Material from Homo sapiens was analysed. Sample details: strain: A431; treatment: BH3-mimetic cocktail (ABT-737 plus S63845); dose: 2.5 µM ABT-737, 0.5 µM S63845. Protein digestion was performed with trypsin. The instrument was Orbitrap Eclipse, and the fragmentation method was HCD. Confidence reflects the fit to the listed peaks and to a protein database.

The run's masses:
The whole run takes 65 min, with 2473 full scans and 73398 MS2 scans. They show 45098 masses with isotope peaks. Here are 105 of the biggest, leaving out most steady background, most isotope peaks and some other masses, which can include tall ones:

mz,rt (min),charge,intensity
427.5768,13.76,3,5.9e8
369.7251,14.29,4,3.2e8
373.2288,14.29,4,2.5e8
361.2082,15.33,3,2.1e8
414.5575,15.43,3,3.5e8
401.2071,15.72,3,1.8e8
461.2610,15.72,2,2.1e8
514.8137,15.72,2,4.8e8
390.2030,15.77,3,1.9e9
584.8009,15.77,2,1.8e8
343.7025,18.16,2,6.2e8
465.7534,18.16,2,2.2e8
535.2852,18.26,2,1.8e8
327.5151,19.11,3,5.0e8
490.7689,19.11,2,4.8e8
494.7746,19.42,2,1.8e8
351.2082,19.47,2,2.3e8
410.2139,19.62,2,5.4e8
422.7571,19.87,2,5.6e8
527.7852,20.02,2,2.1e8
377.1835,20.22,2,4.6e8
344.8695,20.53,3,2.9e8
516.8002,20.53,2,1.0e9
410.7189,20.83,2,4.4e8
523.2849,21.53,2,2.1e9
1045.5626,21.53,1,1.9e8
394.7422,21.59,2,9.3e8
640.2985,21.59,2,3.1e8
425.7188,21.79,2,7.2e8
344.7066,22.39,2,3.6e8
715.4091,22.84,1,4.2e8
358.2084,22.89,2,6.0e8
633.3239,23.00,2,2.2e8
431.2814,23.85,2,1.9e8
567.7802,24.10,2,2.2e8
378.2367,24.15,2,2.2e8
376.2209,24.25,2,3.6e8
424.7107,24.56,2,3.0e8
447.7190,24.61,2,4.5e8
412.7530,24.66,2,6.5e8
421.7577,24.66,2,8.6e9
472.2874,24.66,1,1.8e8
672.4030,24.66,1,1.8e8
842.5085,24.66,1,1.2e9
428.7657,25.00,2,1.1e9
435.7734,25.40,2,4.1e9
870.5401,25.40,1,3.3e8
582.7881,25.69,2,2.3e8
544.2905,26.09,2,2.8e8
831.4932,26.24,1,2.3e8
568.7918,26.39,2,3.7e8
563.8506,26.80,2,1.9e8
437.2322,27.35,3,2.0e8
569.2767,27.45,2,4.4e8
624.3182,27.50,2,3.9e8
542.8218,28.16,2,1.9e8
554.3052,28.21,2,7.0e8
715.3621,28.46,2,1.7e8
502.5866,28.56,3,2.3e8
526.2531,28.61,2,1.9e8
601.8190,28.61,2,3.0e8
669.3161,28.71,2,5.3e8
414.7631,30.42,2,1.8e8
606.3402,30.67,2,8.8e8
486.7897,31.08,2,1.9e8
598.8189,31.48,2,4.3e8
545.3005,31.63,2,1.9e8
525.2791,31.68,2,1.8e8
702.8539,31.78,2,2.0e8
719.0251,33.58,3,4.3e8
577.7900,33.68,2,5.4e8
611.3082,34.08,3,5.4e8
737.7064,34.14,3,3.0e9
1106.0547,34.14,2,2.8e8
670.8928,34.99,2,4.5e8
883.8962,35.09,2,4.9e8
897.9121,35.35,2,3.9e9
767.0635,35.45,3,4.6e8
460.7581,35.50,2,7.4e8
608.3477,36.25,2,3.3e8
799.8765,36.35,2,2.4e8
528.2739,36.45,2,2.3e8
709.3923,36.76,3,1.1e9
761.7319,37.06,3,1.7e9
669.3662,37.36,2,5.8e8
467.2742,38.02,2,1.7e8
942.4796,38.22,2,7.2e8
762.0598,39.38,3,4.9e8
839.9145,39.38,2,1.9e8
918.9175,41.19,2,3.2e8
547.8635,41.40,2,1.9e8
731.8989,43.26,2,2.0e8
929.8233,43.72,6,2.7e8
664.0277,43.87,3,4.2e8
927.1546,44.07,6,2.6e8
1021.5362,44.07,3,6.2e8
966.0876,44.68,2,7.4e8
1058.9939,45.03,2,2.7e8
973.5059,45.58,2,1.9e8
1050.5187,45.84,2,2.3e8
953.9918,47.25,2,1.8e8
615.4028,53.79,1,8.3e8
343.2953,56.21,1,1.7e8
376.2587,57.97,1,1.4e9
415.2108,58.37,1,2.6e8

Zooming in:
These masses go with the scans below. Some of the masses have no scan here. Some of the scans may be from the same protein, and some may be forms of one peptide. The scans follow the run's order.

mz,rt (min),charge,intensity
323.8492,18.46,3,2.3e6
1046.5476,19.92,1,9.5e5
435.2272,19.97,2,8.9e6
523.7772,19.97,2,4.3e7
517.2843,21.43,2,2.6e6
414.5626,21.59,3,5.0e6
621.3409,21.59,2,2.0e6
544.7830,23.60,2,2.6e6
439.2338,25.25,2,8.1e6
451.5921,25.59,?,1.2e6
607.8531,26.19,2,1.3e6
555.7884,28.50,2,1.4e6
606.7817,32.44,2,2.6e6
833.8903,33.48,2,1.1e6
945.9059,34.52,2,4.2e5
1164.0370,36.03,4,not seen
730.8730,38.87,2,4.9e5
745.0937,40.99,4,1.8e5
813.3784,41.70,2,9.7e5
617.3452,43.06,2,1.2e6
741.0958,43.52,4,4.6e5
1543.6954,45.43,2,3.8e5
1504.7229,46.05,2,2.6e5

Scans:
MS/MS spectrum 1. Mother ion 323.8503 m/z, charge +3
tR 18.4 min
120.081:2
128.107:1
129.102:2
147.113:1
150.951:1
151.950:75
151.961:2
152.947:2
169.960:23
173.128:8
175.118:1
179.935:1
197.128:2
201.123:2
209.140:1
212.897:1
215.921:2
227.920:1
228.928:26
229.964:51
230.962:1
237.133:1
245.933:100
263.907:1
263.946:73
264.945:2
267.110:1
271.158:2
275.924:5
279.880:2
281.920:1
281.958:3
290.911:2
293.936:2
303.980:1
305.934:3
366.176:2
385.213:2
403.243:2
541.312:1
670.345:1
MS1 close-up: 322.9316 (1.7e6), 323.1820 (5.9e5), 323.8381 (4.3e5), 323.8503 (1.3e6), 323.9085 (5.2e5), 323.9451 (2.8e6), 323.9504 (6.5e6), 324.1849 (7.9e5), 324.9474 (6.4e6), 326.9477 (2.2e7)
Interpretation: SIVEHVASK - very likely
From: Phosphoserine phosphatase (PSPH, P78330)
Explained peaks: 147.113: y1 +K; 541.312: y5; 271.158: y5^2+; 670.345: y6 +E; 385.213: y7^2+ +V; 201.123: b2 +SI; 129.102: y1-H2O; 173.128: a2

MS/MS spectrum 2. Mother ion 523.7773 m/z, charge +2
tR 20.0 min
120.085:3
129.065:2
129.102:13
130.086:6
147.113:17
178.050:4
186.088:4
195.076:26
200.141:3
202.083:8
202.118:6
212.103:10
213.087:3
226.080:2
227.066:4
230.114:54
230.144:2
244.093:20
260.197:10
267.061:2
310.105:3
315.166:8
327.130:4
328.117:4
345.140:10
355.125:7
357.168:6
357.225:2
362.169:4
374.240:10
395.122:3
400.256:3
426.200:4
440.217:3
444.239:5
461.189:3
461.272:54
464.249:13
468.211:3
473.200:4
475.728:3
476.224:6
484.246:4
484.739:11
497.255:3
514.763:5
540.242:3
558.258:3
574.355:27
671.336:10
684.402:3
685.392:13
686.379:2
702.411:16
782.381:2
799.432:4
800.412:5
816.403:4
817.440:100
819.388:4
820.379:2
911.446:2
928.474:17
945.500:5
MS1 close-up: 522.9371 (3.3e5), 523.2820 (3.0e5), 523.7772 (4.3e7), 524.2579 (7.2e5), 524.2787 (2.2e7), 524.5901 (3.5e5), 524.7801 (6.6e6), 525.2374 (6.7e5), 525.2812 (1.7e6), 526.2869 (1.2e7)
Interpretation: TQDQISNIK - near certain
From: LIM and SH3 domain protein 1 (LASP1, Q14847)
Explained peaks: 147.113: y1 +K; 260.197: y2 +I; 374.240: y3 +N; 461.272: y4 +S; 574.355: y5 +I; 702.411: y6 +Q; 817.440: y7 +D; 945.500: y8 +Q; 230.114: b2 +TQ; 345.140: b3 +D; 473.200: b4 +Q; 129.102: y1-H2O; 130.086: y1-NH3; 684.402: y6-H2O; 685.392: y6-NH3; 799.432: y7-H2O; 800.412: y7-NH3; 928.474: y8-NH3; 464.249: y8-H2O^2+; 212.103: b2-H2O; 213.087: b2-NH3; 327.130: b3-H2O; 328.117: b3-NH3; 202.118: a2; 202.083: internal-SN; 244.093: internal-QD; 315.166: internal-ISN

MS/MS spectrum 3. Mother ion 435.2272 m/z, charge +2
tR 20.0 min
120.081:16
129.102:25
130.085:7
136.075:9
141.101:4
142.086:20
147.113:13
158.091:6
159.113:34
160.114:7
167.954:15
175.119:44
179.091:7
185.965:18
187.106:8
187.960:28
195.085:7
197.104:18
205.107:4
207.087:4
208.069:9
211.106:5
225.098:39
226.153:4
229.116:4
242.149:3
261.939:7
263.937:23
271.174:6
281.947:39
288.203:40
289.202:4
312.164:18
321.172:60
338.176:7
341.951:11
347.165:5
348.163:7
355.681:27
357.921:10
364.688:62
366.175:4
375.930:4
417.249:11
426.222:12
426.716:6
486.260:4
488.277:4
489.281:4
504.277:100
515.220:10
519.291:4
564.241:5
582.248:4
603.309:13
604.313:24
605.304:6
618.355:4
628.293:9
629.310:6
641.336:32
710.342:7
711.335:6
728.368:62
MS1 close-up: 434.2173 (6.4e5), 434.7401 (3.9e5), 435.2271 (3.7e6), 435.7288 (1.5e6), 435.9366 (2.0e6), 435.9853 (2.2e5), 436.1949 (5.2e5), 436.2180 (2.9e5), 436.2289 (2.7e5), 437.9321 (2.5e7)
Interpretation: [Acetyl]-VSHSELR - near certain
From: Phosphoserine phosphatase (PSPH, P78330)
Explained peaks: 175.119: y1 +R; 288.203: y2 +L; 417.249: y3 +E; 504.277: y4 +S; 641.336: y5 +H; 321.172: y5^2+; 728.368: y6 +S; 364.688: y6^2+; 142.086: b1 +[Acetyl]-V; 229.116: b2 +S; 366.175: b3 +H; 582.248: b5 +SE; 158.091: y1-NH3; 271.174: y2-NH3; 312.164: y5-H2O^2+; 711.335: y6-NH3; 355.681: y6-H2O^2+; 211.106: b2-H2O; 348.163: b3-H2O; 564.241: b5-H2O; 426.222: prec-H2O^2+; 426.716: prec-NH3^2+; 197.104: internal-SH-CO; 207.087: internal-SH-H2O; 225.098: internal-SH

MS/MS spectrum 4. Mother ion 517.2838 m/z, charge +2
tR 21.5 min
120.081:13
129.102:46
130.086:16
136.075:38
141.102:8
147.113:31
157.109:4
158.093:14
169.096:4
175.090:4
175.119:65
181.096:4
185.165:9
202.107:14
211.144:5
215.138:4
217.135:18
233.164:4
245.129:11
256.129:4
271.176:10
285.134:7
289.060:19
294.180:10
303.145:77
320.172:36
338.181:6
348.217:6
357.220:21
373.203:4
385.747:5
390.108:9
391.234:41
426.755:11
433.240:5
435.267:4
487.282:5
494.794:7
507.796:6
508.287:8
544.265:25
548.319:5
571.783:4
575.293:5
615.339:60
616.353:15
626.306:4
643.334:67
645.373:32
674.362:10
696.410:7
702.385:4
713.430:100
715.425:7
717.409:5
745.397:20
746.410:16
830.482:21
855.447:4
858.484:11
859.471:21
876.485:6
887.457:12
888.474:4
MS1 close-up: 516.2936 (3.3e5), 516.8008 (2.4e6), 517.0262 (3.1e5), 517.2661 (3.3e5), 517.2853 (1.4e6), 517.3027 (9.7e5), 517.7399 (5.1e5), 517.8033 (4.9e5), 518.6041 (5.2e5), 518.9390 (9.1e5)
Interpretation: RAMGGAVPFK - very likely
From: Phosphoserine phosphatase (PSPH, P78330)
Explained peaks: 147.113: y1 +K; 294.180: y2 +F; 391.234: y3 +P; 544.265: b6; 643.334: b7 +V; 887.457: b9 +PF; 129.102: y1-H2O; 130.086: y1-NH3; 626.306: b7-NH3; 615.339: a7; 120.081: imm. F
Another precursor seems to contribute: YRPGTVALR (2+, m/z 516.80): 175.119: y1; 320.172: b2; 575.293: b5; 674.362: b6; 713.430: y7; 745.397: b7; 858.484: b8

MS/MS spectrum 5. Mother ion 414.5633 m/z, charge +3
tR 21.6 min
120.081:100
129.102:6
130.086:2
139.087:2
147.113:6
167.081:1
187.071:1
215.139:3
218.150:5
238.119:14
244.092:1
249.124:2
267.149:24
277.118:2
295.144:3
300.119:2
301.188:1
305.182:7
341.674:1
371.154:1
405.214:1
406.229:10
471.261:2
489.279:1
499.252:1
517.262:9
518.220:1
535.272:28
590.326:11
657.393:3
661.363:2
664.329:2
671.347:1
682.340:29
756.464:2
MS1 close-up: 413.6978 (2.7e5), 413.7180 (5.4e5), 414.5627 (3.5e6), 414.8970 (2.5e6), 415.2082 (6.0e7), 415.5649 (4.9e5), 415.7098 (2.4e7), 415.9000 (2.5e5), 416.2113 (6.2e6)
Interpretation: LEGGEVDLKGPK - very likely
From: Neuroblast differentiation-associated protein AHNAK (AHNAK, Q09666)
Explained peaks: 147.113: y1 +K; 301.188: y3 +GP; 657.393: y6 +DLK; 756.464: y7 +V; 129.102: y1-H2O; 130.086: y1-NH3; 215.139: a2

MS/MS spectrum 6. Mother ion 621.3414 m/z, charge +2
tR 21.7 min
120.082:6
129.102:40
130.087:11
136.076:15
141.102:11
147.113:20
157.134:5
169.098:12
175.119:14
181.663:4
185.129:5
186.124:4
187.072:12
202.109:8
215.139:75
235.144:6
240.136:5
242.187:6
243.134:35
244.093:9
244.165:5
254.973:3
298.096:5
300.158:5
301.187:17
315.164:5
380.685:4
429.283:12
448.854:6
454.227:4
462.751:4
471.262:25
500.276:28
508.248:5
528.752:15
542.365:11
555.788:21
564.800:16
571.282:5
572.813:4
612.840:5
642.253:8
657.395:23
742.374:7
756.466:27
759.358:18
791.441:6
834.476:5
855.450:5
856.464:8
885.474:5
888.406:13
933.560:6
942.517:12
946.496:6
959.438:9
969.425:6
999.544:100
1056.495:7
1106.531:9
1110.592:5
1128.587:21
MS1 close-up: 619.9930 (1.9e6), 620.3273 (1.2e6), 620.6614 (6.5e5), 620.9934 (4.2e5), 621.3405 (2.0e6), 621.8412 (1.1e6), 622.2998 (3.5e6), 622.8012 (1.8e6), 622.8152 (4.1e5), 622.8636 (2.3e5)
The same neutral mass as scan 5, in a different charge state and at about the same time. The peaks in common include that scan's y1, y3, y6 and y7.
Interpretation: LEGGEVDLKGPK - near certain
From: Neuroblast differentiation-associated protein AHNAK (AHNAK, Q09666)
Explained peaks: 147.113: y1 +K; 244.165: y2 +P; 301.187: y3 +G; 429.283: y4 +K; 542.365: y5 +L; 657.395: y6 +D; 756.466: y7 +V; 942.517: y9 +GE; 999.544: y10 +G; 500.276: y10^2+; 1128.587: y11 +E; 564.800: y11^2+; 243.134: b2 +LE; 300.158: b3 +G; 129.102: y1-H2O; 130.087: y1-NH3; 1110.592: y11-H2O; 555.788: y11-H2O^2+; 215.139: a2; 186.124: internal-KG; 187.072: internal-EG; 242.187: internal-LK; 244.093: internal-EGG

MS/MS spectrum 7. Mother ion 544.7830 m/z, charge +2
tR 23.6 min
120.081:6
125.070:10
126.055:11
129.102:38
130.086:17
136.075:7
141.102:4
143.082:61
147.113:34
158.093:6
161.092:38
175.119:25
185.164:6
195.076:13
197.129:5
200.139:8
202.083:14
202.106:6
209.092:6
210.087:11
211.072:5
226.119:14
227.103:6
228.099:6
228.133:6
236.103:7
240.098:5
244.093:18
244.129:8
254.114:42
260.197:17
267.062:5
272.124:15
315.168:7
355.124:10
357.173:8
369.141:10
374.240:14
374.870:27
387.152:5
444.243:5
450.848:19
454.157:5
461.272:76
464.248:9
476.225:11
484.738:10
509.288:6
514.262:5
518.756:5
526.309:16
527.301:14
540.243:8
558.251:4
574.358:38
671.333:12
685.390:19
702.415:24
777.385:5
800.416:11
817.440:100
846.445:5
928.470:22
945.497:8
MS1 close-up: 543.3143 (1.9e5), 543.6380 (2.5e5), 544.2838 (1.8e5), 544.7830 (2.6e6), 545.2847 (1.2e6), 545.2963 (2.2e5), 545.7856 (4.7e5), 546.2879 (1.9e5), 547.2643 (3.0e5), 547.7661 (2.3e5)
Against scan 2, the neutral mass is about 42.01 Da heavier. The peaks in common include that scan's y1, y2, y3, y4, y5, y6, y7 and y8. Moved by the same mass: scan 2's b2 to 272.124, b3 to 387.152.
Interpretation: [Acetyl]-TQDQISNIK - very likely
From: LIM and SH3 domain protein 1 (LASP1, Q14847)
Explained peaks: 147.113: y1 +K; 260.197: y2 +I; 374.240: y3 +N; 461.272: y4 +S; 574.358: y5 +I; 702.415: y6 +Q; 817.440: y7 +D; 945.497: y8 +Q; 272.124: b2 +[Acetyl]-TQ; 387.152: b3 +D; 129.102: y1-H2O; 130.086: y1-NH3; 444.243: y4-NH3; 685.390: y6-NH3; 800.416: y7-NH3; 928.470: y8-NH3; 464.248: y8-H2O^2+; 254.114: b2-H2O; 369.141: b3-H2O; 244.129: a2; 200.139: internal-NI-CO; 202.083: internal-SN; 228.133: internal-NI; 244.093: internal-QD; 315.168: internal-ISN

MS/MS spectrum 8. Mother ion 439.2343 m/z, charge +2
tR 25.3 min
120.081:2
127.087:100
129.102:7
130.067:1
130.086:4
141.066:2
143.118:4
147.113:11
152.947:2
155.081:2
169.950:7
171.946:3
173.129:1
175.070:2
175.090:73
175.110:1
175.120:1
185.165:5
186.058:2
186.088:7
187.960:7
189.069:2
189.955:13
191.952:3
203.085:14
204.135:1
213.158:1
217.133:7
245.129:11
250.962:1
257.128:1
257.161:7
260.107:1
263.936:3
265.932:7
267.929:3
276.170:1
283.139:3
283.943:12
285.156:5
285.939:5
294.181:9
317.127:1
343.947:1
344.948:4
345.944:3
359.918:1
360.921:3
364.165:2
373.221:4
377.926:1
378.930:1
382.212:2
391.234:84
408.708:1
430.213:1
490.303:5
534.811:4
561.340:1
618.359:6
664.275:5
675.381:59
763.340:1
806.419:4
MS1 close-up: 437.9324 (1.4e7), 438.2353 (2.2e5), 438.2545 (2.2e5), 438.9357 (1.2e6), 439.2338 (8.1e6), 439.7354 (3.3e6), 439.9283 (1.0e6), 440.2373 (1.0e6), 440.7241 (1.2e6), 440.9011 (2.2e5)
Against scan 4, the neutral mass is about 156.10 Da lighter. Shared peaks include scan 4's y1, y2 and y3.
Interpretation: AMGGAVPFK - near certain
From: Phosphoserine phosphatase (PSPH, P78330)
Explained peaks: 147.113: y1 +K; 294.181: y2 +F; 391.234: y3 +P; 490.303: y4 +V; 561.340: y5 +A; 618.359: y6 +G; 675.381: y7 +G; 806.419: y8 +M; 203.085: b2 +AM; 260.107: b3 +G; 317.127: b4 +G; 129.102: y1-H2O; 130.086: y1-NH3; 276.170: y2-H2O; 373.221: y3-H2O; 175.090: a2; 186.088: internal-GGA; 189.069: internal-MG; 217.133: internal-PF-CO; 245.129: internal-PF; 285.156: internal-GGAV; 120.081: imm. F

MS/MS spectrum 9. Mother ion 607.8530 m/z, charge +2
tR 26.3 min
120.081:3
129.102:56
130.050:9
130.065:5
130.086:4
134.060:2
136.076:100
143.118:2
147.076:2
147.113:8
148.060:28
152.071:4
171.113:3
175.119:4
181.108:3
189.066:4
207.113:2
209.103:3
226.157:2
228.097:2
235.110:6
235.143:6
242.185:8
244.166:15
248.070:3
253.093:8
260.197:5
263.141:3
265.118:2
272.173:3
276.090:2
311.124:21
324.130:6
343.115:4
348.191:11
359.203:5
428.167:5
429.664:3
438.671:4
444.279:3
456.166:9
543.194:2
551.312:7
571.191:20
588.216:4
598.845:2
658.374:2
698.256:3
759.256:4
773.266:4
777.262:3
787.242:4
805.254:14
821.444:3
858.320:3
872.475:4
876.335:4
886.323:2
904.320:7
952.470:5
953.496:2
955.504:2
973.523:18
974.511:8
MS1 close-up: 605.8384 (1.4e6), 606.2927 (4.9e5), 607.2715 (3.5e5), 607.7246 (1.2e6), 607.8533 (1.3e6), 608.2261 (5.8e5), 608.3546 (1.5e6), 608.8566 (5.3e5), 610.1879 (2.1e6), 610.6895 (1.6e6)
Interpretation: LKTDVDVSLPK - very likely
From: Neuroblast differentiation-associated protein AHNAK (AHNAK, Q09666)
Explained peaks: 147.113: y1 +K; 244.166: y2 +P; 444.279: y4 +SL; 658.374: y6 +DV; 872.475: y8 +DV; 973.523: y9 +T; 551.312: y10^2+ +K; 242.185: b2 +LK; 129.102: y1-H2O; 130.086: y1-NH3; 226.157: y2-H2O; 955.504: y9-H2O; 598.845: prec-H2O^2+

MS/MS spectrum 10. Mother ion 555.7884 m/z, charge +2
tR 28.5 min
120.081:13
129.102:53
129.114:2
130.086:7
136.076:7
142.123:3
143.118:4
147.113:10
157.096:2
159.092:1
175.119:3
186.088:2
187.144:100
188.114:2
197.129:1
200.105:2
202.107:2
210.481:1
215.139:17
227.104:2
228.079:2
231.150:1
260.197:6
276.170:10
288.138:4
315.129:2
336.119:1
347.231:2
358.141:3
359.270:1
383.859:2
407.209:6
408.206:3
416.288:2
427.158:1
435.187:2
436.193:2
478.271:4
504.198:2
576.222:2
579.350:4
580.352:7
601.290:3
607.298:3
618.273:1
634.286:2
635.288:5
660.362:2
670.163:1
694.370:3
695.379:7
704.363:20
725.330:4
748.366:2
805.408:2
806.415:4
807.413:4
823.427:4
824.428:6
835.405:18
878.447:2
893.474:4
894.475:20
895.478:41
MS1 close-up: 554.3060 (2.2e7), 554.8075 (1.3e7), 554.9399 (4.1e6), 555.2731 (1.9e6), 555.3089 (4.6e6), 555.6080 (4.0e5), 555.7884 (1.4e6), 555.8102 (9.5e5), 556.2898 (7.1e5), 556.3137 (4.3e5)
Interpretation: FKMPEMSIK - near certain
From: Neuroblast differentiation-associated protein AHNAK (AHNAK, Q09666)
Explained peaks: 147.113: y1 +K; 260.197: y2 +I; 347.231: y3 +S; 478.271: y4 +M; 704.363: y6 +PE; 835.405: y7 +M; 276.170: b2 +FK; 407.209: b3 +M; 129.102: y1-H2O; 130.086: y1-NH3; 358.141: internal-MPE; 120.081: imm. F

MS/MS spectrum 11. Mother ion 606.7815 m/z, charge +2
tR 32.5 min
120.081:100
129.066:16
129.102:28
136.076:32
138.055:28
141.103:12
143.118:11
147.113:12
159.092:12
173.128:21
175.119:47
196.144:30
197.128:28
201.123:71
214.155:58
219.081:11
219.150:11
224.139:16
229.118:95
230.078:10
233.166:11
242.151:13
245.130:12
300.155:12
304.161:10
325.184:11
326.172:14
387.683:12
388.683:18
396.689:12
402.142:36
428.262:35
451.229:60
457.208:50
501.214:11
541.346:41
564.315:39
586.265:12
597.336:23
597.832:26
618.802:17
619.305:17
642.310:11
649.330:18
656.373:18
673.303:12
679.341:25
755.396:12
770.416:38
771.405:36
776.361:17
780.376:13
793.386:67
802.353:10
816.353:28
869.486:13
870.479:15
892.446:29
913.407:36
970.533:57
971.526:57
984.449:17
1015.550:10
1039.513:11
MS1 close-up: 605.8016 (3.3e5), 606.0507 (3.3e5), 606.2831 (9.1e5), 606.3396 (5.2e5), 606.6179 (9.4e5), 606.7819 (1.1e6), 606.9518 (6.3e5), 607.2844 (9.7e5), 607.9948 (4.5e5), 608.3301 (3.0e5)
Interpretation: VEAPSLDVHMD - near certain
From: Neuroblast differentiation-associated protein AHNAK (AHNAK, Q09666)
Explained peaks: 402.142: y3 +HMD; 501.214: y4 +V; 816.353: y7 +SLD; 913.407: y8 +P; 457.208: y8^2+; 984.449: y9 +A; 229.118: b2 +VE; 300.155: b3 +A; 201.123: a2; 649.330: internal-PSLDVH

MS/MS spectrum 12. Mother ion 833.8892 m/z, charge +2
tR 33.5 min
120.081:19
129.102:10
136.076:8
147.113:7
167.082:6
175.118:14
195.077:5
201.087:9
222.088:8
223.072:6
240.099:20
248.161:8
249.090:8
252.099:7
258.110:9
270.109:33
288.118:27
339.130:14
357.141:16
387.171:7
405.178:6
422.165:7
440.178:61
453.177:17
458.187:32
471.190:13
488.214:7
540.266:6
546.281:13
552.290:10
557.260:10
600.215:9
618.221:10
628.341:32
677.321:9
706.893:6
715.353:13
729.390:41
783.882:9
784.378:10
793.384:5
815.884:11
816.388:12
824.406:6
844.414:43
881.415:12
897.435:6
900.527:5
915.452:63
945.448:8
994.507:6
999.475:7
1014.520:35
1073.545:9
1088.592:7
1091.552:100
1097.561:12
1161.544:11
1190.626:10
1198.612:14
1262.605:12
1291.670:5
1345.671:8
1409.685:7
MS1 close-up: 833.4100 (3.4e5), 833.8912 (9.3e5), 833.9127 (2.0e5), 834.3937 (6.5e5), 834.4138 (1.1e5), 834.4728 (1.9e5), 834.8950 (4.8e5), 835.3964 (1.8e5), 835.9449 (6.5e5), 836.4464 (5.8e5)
Interpretation: [Acetyl]-QSFTM[Oxidation]VADTPENLR - very likely
From: LIM and SH3 domain protein 1 (LASP1, Q14847)
Explained peaks: 175.118: y1 +R; 628.341: y5; 729.390: y6 +T; 844.414: y7 +D; 915.452: y8 +A; 1014.520: y9 +V; 1161.544: y10 +M[Oxidation]; 1262.605: y11 +T; 1409.685: y12 +F; 258.110: b2 +[Acetyl]-QS; 405.178: b3 +F; 897.435: y8-H2O; 1097.561: y10-CH4SO; 1198.612: y11-CH4SO; 1345.671: y12-CH4SO; 240.099: b2-H2O; 387.171: b3-H2O; 488.214: b4-H2O; 270.109: internal-ADT-H2O; 288.118: internal-ADT; 120.081: imm. F

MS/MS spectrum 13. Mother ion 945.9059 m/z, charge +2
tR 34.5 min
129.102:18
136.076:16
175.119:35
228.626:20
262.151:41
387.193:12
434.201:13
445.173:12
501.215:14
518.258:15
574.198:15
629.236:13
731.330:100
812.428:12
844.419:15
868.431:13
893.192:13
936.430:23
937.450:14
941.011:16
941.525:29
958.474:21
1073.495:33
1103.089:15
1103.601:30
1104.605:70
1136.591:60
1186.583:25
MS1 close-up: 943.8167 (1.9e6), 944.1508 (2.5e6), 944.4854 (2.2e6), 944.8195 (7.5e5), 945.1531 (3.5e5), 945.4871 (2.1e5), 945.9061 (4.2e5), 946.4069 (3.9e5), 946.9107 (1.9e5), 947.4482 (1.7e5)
Interpretation: ADEEEMLDNLPEAGDSR - near certain
From: Ubiquitin-conjugating enzyme E2 T (UBE2T, Q9NPD8)
Explained peaks: 175.119: y1 +R; 262.151: y2 +S; 434.201: y4 +GD; 731.330: y7 +PEA; 844.419: y8 +L; 958.474: y9 +N; 1073.495: y10 +D; 1186.583: y11 +L; 574.198: b5

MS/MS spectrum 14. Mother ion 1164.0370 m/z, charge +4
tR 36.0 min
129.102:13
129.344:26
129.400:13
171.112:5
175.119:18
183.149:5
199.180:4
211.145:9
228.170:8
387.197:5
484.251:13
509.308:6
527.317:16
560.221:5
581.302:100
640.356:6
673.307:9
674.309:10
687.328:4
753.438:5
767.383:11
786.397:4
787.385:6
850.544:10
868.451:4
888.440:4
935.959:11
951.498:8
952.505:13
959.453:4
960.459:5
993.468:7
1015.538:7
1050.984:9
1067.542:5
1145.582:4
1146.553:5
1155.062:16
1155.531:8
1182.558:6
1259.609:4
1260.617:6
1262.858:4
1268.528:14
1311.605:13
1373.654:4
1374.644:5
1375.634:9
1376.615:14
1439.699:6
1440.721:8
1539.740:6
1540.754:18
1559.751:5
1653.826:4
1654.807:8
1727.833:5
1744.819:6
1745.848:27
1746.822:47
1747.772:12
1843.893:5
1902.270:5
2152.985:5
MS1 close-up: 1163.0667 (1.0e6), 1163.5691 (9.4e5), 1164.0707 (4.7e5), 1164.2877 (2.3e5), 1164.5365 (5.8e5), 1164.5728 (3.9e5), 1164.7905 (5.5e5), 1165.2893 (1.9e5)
Interpretation: AVVKEPLLPPEDDTRDNVYYYDEEGGGEEDQDFDLSQLHR - toss-up
From: Cadherin-1 (CDH1, P12830), if the peptide is right
Explained peaks: 175.119: y1 +R; 640.356: y5; 753.438: y6 +L; 868.451: y7 +D; 1015.538: y8 +F; 1373.654: y11 +DQD; 687.328: y11^2+; 1902.270: y32^2+; 1268.528: y32^3+; 171.112: b2 +AV; 527.317: b5 +VKE; 850.544: b8 +PLL; 509.308: b5-H2O; 1067.542: b19-H2O^2+

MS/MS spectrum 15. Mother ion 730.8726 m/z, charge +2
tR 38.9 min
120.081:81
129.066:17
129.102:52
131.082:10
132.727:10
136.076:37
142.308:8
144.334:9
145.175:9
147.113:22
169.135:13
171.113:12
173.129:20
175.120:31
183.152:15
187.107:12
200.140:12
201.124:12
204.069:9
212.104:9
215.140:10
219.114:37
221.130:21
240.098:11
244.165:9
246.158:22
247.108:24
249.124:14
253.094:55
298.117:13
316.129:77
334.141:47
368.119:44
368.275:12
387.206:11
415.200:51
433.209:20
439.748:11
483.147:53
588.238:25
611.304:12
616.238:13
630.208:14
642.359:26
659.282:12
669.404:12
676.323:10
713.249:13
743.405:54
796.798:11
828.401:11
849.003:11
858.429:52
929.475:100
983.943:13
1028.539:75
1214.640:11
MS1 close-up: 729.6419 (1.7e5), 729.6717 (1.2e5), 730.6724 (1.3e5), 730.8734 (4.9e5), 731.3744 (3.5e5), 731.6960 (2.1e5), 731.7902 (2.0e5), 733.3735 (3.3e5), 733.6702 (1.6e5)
Interpretation: [Acetyl]-GFSVVADTPELQR - very likely
From: LIM and SH3 domain protein 1 (LASP1, Q14847)
Explained peaks: 175.120: y1 +R; 642.359: y5; 743.405: y6 +T; 858.429: y7 +D; 929.475: y8 +A; 1028.539: y9 +V; 1214.640: y11 +SV; 247.108: b2 +[Acetyl]-GF; 334.141: b3 +S; 433.209: b4 +V; 316.129: b3-H2O; 415.200: b4-H2O; 219.114: a2; 171.113: internal-VA; 187.107: internal-SV; 120.081: imm. F

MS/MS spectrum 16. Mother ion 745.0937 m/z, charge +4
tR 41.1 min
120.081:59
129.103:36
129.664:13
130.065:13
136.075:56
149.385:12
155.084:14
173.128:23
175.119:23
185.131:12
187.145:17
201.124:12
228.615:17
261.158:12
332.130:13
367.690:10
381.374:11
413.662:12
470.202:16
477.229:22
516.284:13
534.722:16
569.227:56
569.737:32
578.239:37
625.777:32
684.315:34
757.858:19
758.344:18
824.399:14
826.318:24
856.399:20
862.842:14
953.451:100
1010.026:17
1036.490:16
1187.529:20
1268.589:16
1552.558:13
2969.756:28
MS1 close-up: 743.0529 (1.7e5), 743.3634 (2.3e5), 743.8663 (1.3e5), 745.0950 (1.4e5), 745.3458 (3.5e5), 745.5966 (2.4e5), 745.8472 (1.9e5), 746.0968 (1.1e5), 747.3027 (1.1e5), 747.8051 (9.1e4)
Interpretation: HSHEGDYLESIVFIYSM[Oxidation]PGYTC[Carbamidomethyl]SIR - very likely
From: Twinfilin-1 (TWF1, Q12792)
Explained peaks: 175.119: y1 +R; 856.399: y7; 953.451: y8 +P; 477.229: y8^2+; 1187.529: y10 +SM[Oxidation]; 332.130: b6^2+; 826.318: b7 +Y; 413.662: b7^2+; 470.202: b8^2+ +L; 534.722: b9^2+ +E; 578.239: b10^2+ +S; 684.315: b12^2+ +IV; 757.858: b13^2+ +F; 1036.490: y9-CH4SO; 625.777: b11-H2O^2+; 173.128: internal-SI-CO; 201.124: internal-SI; 261.158: internal-FI; 120.081: imm. F; 136.075: imm. Y

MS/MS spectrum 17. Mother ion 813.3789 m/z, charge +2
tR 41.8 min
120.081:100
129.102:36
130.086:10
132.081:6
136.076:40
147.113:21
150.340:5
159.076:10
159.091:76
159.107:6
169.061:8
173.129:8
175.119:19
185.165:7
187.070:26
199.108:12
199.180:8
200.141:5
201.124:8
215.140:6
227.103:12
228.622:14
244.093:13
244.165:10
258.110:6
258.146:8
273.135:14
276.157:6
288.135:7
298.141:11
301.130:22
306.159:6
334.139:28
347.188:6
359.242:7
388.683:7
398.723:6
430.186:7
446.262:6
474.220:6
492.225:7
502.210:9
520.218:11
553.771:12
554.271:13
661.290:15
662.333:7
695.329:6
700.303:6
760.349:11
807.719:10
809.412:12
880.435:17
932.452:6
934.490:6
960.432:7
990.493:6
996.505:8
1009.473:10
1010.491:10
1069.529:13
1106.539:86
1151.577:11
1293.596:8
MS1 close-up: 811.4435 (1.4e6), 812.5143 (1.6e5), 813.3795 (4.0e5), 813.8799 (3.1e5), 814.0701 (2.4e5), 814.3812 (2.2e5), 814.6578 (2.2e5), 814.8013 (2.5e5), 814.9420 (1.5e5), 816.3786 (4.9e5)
Interpretation: EGFWPEAFSEVAEK - near certain
From: Probable RNA-binding protein EIF1AD (EIF1AD, Q8N9N8)
Explained peaks: 147.113: y1 +K; 276.157: y2 +E; 347.188: y3 +A; 446.262: y4 +V; 662.333: y6 +SE; 809.412: y7 +F; 880.435: y8 +A; 1009.473: y9 +E; 1106.539: y10 +P; 553.771: y10^2+; 187.070: b2 +EG; 334.139: b3 +F; 520.218: b4 +W; 129.102: y1-H2O; 130.086: y1-NH3; 258.146: y2-H2O; 169.061: b2-H2O; 502.210: b4-H2O; 159.076: a2; 492.225: a4; 199.108: internal-PE-CO; 227.103: internal-PE; 298.141: internal-PEA; 120.081: imm. F; 159.091: imm. W; 554.271: y10^2+ iso1

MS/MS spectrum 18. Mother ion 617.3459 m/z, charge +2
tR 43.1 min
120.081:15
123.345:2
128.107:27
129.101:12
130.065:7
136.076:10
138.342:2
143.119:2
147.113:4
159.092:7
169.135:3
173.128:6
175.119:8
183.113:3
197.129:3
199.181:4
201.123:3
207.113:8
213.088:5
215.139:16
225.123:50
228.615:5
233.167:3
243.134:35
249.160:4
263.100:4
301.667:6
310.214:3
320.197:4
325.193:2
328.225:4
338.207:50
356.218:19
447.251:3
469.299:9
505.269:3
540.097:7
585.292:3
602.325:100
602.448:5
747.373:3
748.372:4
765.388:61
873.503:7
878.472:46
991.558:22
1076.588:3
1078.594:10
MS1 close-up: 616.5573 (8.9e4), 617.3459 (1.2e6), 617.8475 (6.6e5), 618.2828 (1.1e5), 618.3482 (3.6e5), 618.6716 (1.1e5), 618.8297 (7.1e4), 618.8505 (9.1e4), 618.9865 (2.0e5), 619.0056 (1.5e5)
Interpretation: [Acetyl]-LSILYPATTGR - very likely
From: Peroxiredoxin-6 (PRDX6, P30041)
Explained peaks: 175.119: y1 +R; 505.269: y5; 602.325: y6 +P; 301.667: y6^2+; 765.388: y7 +Y; 878.472: y8 +L; 991.558: y9 +I; 1078.594: y10 +S; 243.134: b2 +[Acetyl]-LS; 356.218: b3 +I; 469.299: b4 +L; 747.373: y7-H2O; 225.123: b2-H2O; 338.207: b3-H2O; 128.107: a1; 215.139: a2; 328.225: a3; 173.128: internal-SI-CO; 183.113: internal-SI-H2O; 201.123: internal-SI; 136.076: imm. Y

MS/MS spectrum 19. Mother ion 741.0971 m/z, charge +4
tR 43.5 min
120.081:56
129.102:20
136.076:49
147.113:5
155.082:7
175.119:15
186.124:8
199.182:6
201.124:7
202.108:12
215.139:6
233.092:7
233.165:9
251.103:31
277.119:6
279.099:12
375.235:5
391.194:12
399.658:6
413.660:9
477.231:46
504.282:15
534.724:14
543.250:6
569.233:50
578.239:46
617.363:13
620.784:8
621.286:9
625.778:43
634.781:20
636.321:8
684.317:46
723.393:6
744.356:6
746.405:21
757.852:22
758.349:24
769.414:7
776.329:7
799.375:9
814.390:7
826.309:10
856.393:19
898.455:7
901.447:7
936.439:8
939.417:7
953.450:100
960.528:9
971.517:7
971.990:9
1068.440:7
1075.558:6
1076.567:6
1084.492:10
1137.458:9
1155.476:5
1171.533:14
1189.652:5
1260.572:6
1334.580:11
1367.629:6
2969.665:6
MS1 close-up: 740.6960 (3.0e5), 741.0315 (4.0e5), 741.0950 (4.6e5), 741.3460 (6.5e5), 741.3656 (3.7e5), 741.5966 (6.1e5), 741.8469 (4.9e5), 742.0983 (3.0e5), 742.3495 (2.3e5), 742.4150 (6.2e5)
Against scan 16, the neutral mass is about 15.99 Da lighter. The peaks in common include that scan's b9^2+, b10^2+, b12^2+, b13^2+, y1, y7, y8 and y8^2+. Moved by the same mass: scan 16's y10 to 1171.533.
Interpretation: HSHEGDYLESIVFIYSMPGYTC[Carbamidomethyl]SIR - near certain
From: Twinfilin-1 (TWF1, Q12792)
Explained peaks: 175.119: y1 +R; 375.235: y3 +SI; 636.321: y5 +TC[Carbamidomethyl]; 799.375: y6 +Y; 856.393: y7 +G; 953.450: y8 +P; 477.231: y8^2+; 1084.492: y9 +M; 1171.533: y10 +S; 1334.580: y11 +Y; 826.309: b7; 413.660: b7^2+; 1068.440: b9 +LE; 534.724: b9^2+; 1155.476: b10 +S; 578.239: b10^2+; 634.781: b11^2+ +I; 1367.629: b12 +V; 684.317: b12^2+; 757.852: b13^2+ +F; 814.390: b14^2+ +I; 391.194: y6-H2O^2+; 936.439: y8-NH3; 1137.458: b10-H2O; 569.233: b10-H2O^2+; 625.778: b11-H2O^2+; 155.082: internal-PG; 201.124: internal-SI; 233.092: internal-YS-H2O; 251.103: internal-YS; 279.099: internal-DY; 120.081: imm. F; 136.076: imm. Y; 758.349: b13^2+ iso1

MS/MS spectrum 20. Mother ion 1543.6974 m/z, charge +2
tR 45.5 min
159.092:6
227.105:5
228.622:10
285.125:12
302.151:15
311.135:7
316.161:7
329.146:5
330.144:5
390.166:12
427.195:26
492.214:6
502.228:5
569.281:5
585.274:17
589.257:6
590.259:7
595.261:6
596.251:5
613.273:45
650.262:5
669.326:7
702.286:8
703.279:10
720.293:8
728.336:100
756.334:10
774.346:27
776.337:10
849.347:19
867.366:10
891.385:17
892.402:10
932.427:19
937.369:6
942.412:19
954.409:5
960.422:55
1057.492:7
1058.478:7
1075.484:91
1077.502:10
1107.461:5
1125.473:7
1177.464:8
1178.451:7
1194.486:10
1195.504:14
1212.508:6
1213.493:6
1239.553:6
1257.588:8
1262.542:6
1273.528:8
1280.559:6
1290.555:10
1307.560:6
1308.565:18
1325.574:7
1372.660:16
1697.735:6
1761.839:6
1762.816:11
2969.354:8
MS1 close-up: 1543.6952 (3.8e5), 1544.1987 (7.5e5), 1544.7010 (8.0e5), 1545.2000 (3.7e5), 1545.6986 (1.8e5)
Interpretation: EAQYNNFSGNSLPEYPTVPSYPGSGQWP - very likely
From: Secretory carrier-associated membrane protein 4 (SCAMP4, Q969E2)
Explained peaks: 302.151: y2 +WP; 728.336: y7; 891.385: y8 +Y; 1075.484: y10 +PS; 1372.660: y13 +PTV; 1761.839: y16 +PEY; 329.146: b3 +EAQ; 492.214: b4 +Y; 720.293: b6 +NN; 867.366: b7 +F; 954.409: b8 +S; 1125.473: b10 +GN; 1212.508: b11 +S; 1325.574: b12 +L; 613.273: y6-H2O; 960.422: y9-H2O; 1057.492: y10-H2O; 1058.478: y10-NH3; 1257.588: y12-H2O; 311.135: b3-H2O; 702.286: b6-H2O; 703.279: b6-NH3; 849.347: b7-H2O; 937.369: b8-NH3; 1107.461: b10-H2O; 1194.486: b11-H2O; 1307.560: b12-H2O; 1308.565: b12-NH3; 1697.735: b15-NH3; 227.105: internal-PE; 330.144: internal-GSGQ; 390.166: internal-PEY; 427.195: internal-PGSGQ; 502.228: internal-PSYPG; 159.092: imm. W

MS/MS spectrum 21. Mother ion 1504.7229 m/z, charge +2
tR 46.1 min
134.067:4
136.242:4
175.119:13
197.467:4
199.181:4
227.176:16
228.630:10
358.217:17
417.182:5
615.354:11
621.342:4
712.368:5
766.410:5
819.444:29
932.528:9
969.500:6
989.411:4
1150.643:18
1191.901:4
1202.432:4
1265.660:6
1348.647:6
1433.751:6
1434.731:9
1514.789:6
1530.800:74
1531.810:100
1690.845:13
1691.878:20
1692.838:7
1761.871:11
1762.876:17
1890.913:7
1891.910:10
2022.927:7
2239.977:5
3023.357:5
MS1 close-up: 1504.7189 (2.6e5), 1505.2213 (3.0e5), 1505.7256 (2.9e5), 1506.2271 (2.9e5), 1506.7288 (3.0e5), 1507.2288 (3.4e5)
Interpretation: IIMIGDGATDMEAC[Carbamidomethyl]PPADAFIGFGGNVIR - very likely
From: Phosphoserine phosphatase (PSPH, P78330)
Explained peaks: 175.119: y1 +R; 615.354: y6; 819.444: y8 +GF; 932.528: y9 +I; 1150.643: y11 +AF; 1265.660: y12 +D; 1433.751: y14 +PA; 1530.800: y15 +P; 1690.845: y16 +C[Carbamidomethyl]; 1761.871: y17 +A; 1890.913: y18 +E; 227.176: b2 +II; 358.217: b3 +M; 199.181: a2; 417.182: internal-MIGD; 1531.810: y15 iso1; 1762.876: y17 iso1; 1891.910: y18 iso1

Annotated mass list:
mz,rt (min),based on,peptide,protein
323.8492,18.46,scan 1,SIVEHVASK,PSPH
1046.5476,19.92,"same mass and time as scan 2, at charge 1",TQDQISNIK,LASP1
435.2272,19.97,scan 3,[Acetyl]-VSHSELR,PSPH
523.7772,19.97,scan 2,TQDQISNIK,LASP1
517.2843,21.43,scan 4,RAMGGAVPFK,PSPH
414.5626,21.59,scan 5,LEGGEVDLKGPK,AHNAK
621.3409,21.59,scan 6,LEGGEVDLKGPK,AHNAK
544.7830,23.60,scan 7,[Acetyl]-TQDQISNIK,LASP1
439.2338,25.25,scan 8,AMGGAVPFK,PSPH
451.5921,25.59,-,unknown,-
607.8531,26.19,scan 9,LKTDVDVSLPK,AHNAK
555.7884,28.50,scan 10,FKMPEMSIK,AHNAK
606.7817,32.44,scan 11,VEAPSLDVHMD,AHNAK
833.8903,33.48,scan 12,[Acetyl]-QSFTM[Oxidation]VADTPENLR,LASP1
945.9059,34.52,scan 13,ADEEEMLDNLPEAGDSR,UBE2T
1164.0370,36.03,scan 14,AVVKEPLLPPEDDTRDNVYYYDEEGGGEEDQDFDLSQLHR (uncertain),"CDH1, if the peptide is right"
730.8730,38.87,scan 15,[Acetyl]-GFSVVADTPELQR,LASP1
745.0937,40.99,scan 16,HSHEGDYLESIVFIYSM[Oxidation]PGYTC[Carbamidomethyl]SIR,TWF1
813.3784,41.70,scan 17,EGFWPEAFSEVAEK,EIF1AD
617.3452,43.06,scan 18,[Acetyl]-LSILYPATTGR,PRDX6
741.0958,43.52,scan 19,HSHEGDYLESIVFIYSMPGYTC[Carbamidomethyl]SIR,TWF1
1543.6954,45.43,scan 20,EAQYNNFSGNSLPEYPTVPSYPGSGQWP,SCAMP4
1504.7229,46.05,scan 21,IIMIGDGATDMEAC[Carbamidomethyl]PPADAFIGFGGNVIR,PSPH

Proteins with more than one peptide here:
- Scans 1, 3, 4, 8 and 21: 5 peptides of Phosphoserine phosphatase (PSPH, P78330). These scans cover residues 2-8, 50-59, 114-122 and 174-202 of its 225 residues.
- Scans 2, 7, 12 and 15: 3 peptides of LIM and SH3 domain protein 1 (LASP1, Q14847). These scans cover residues 60-73, 97-109 and 113-121 of its 261 residues.
- Scans 5, 6, 9, 10 and 11: 4 peptides of Neuroblast differentiation-associated protein AHNAK (AHNAK, Q09666). These scans cover residues 1439-1447, 1593-1603 and 4937-4959 of its 5890 residues.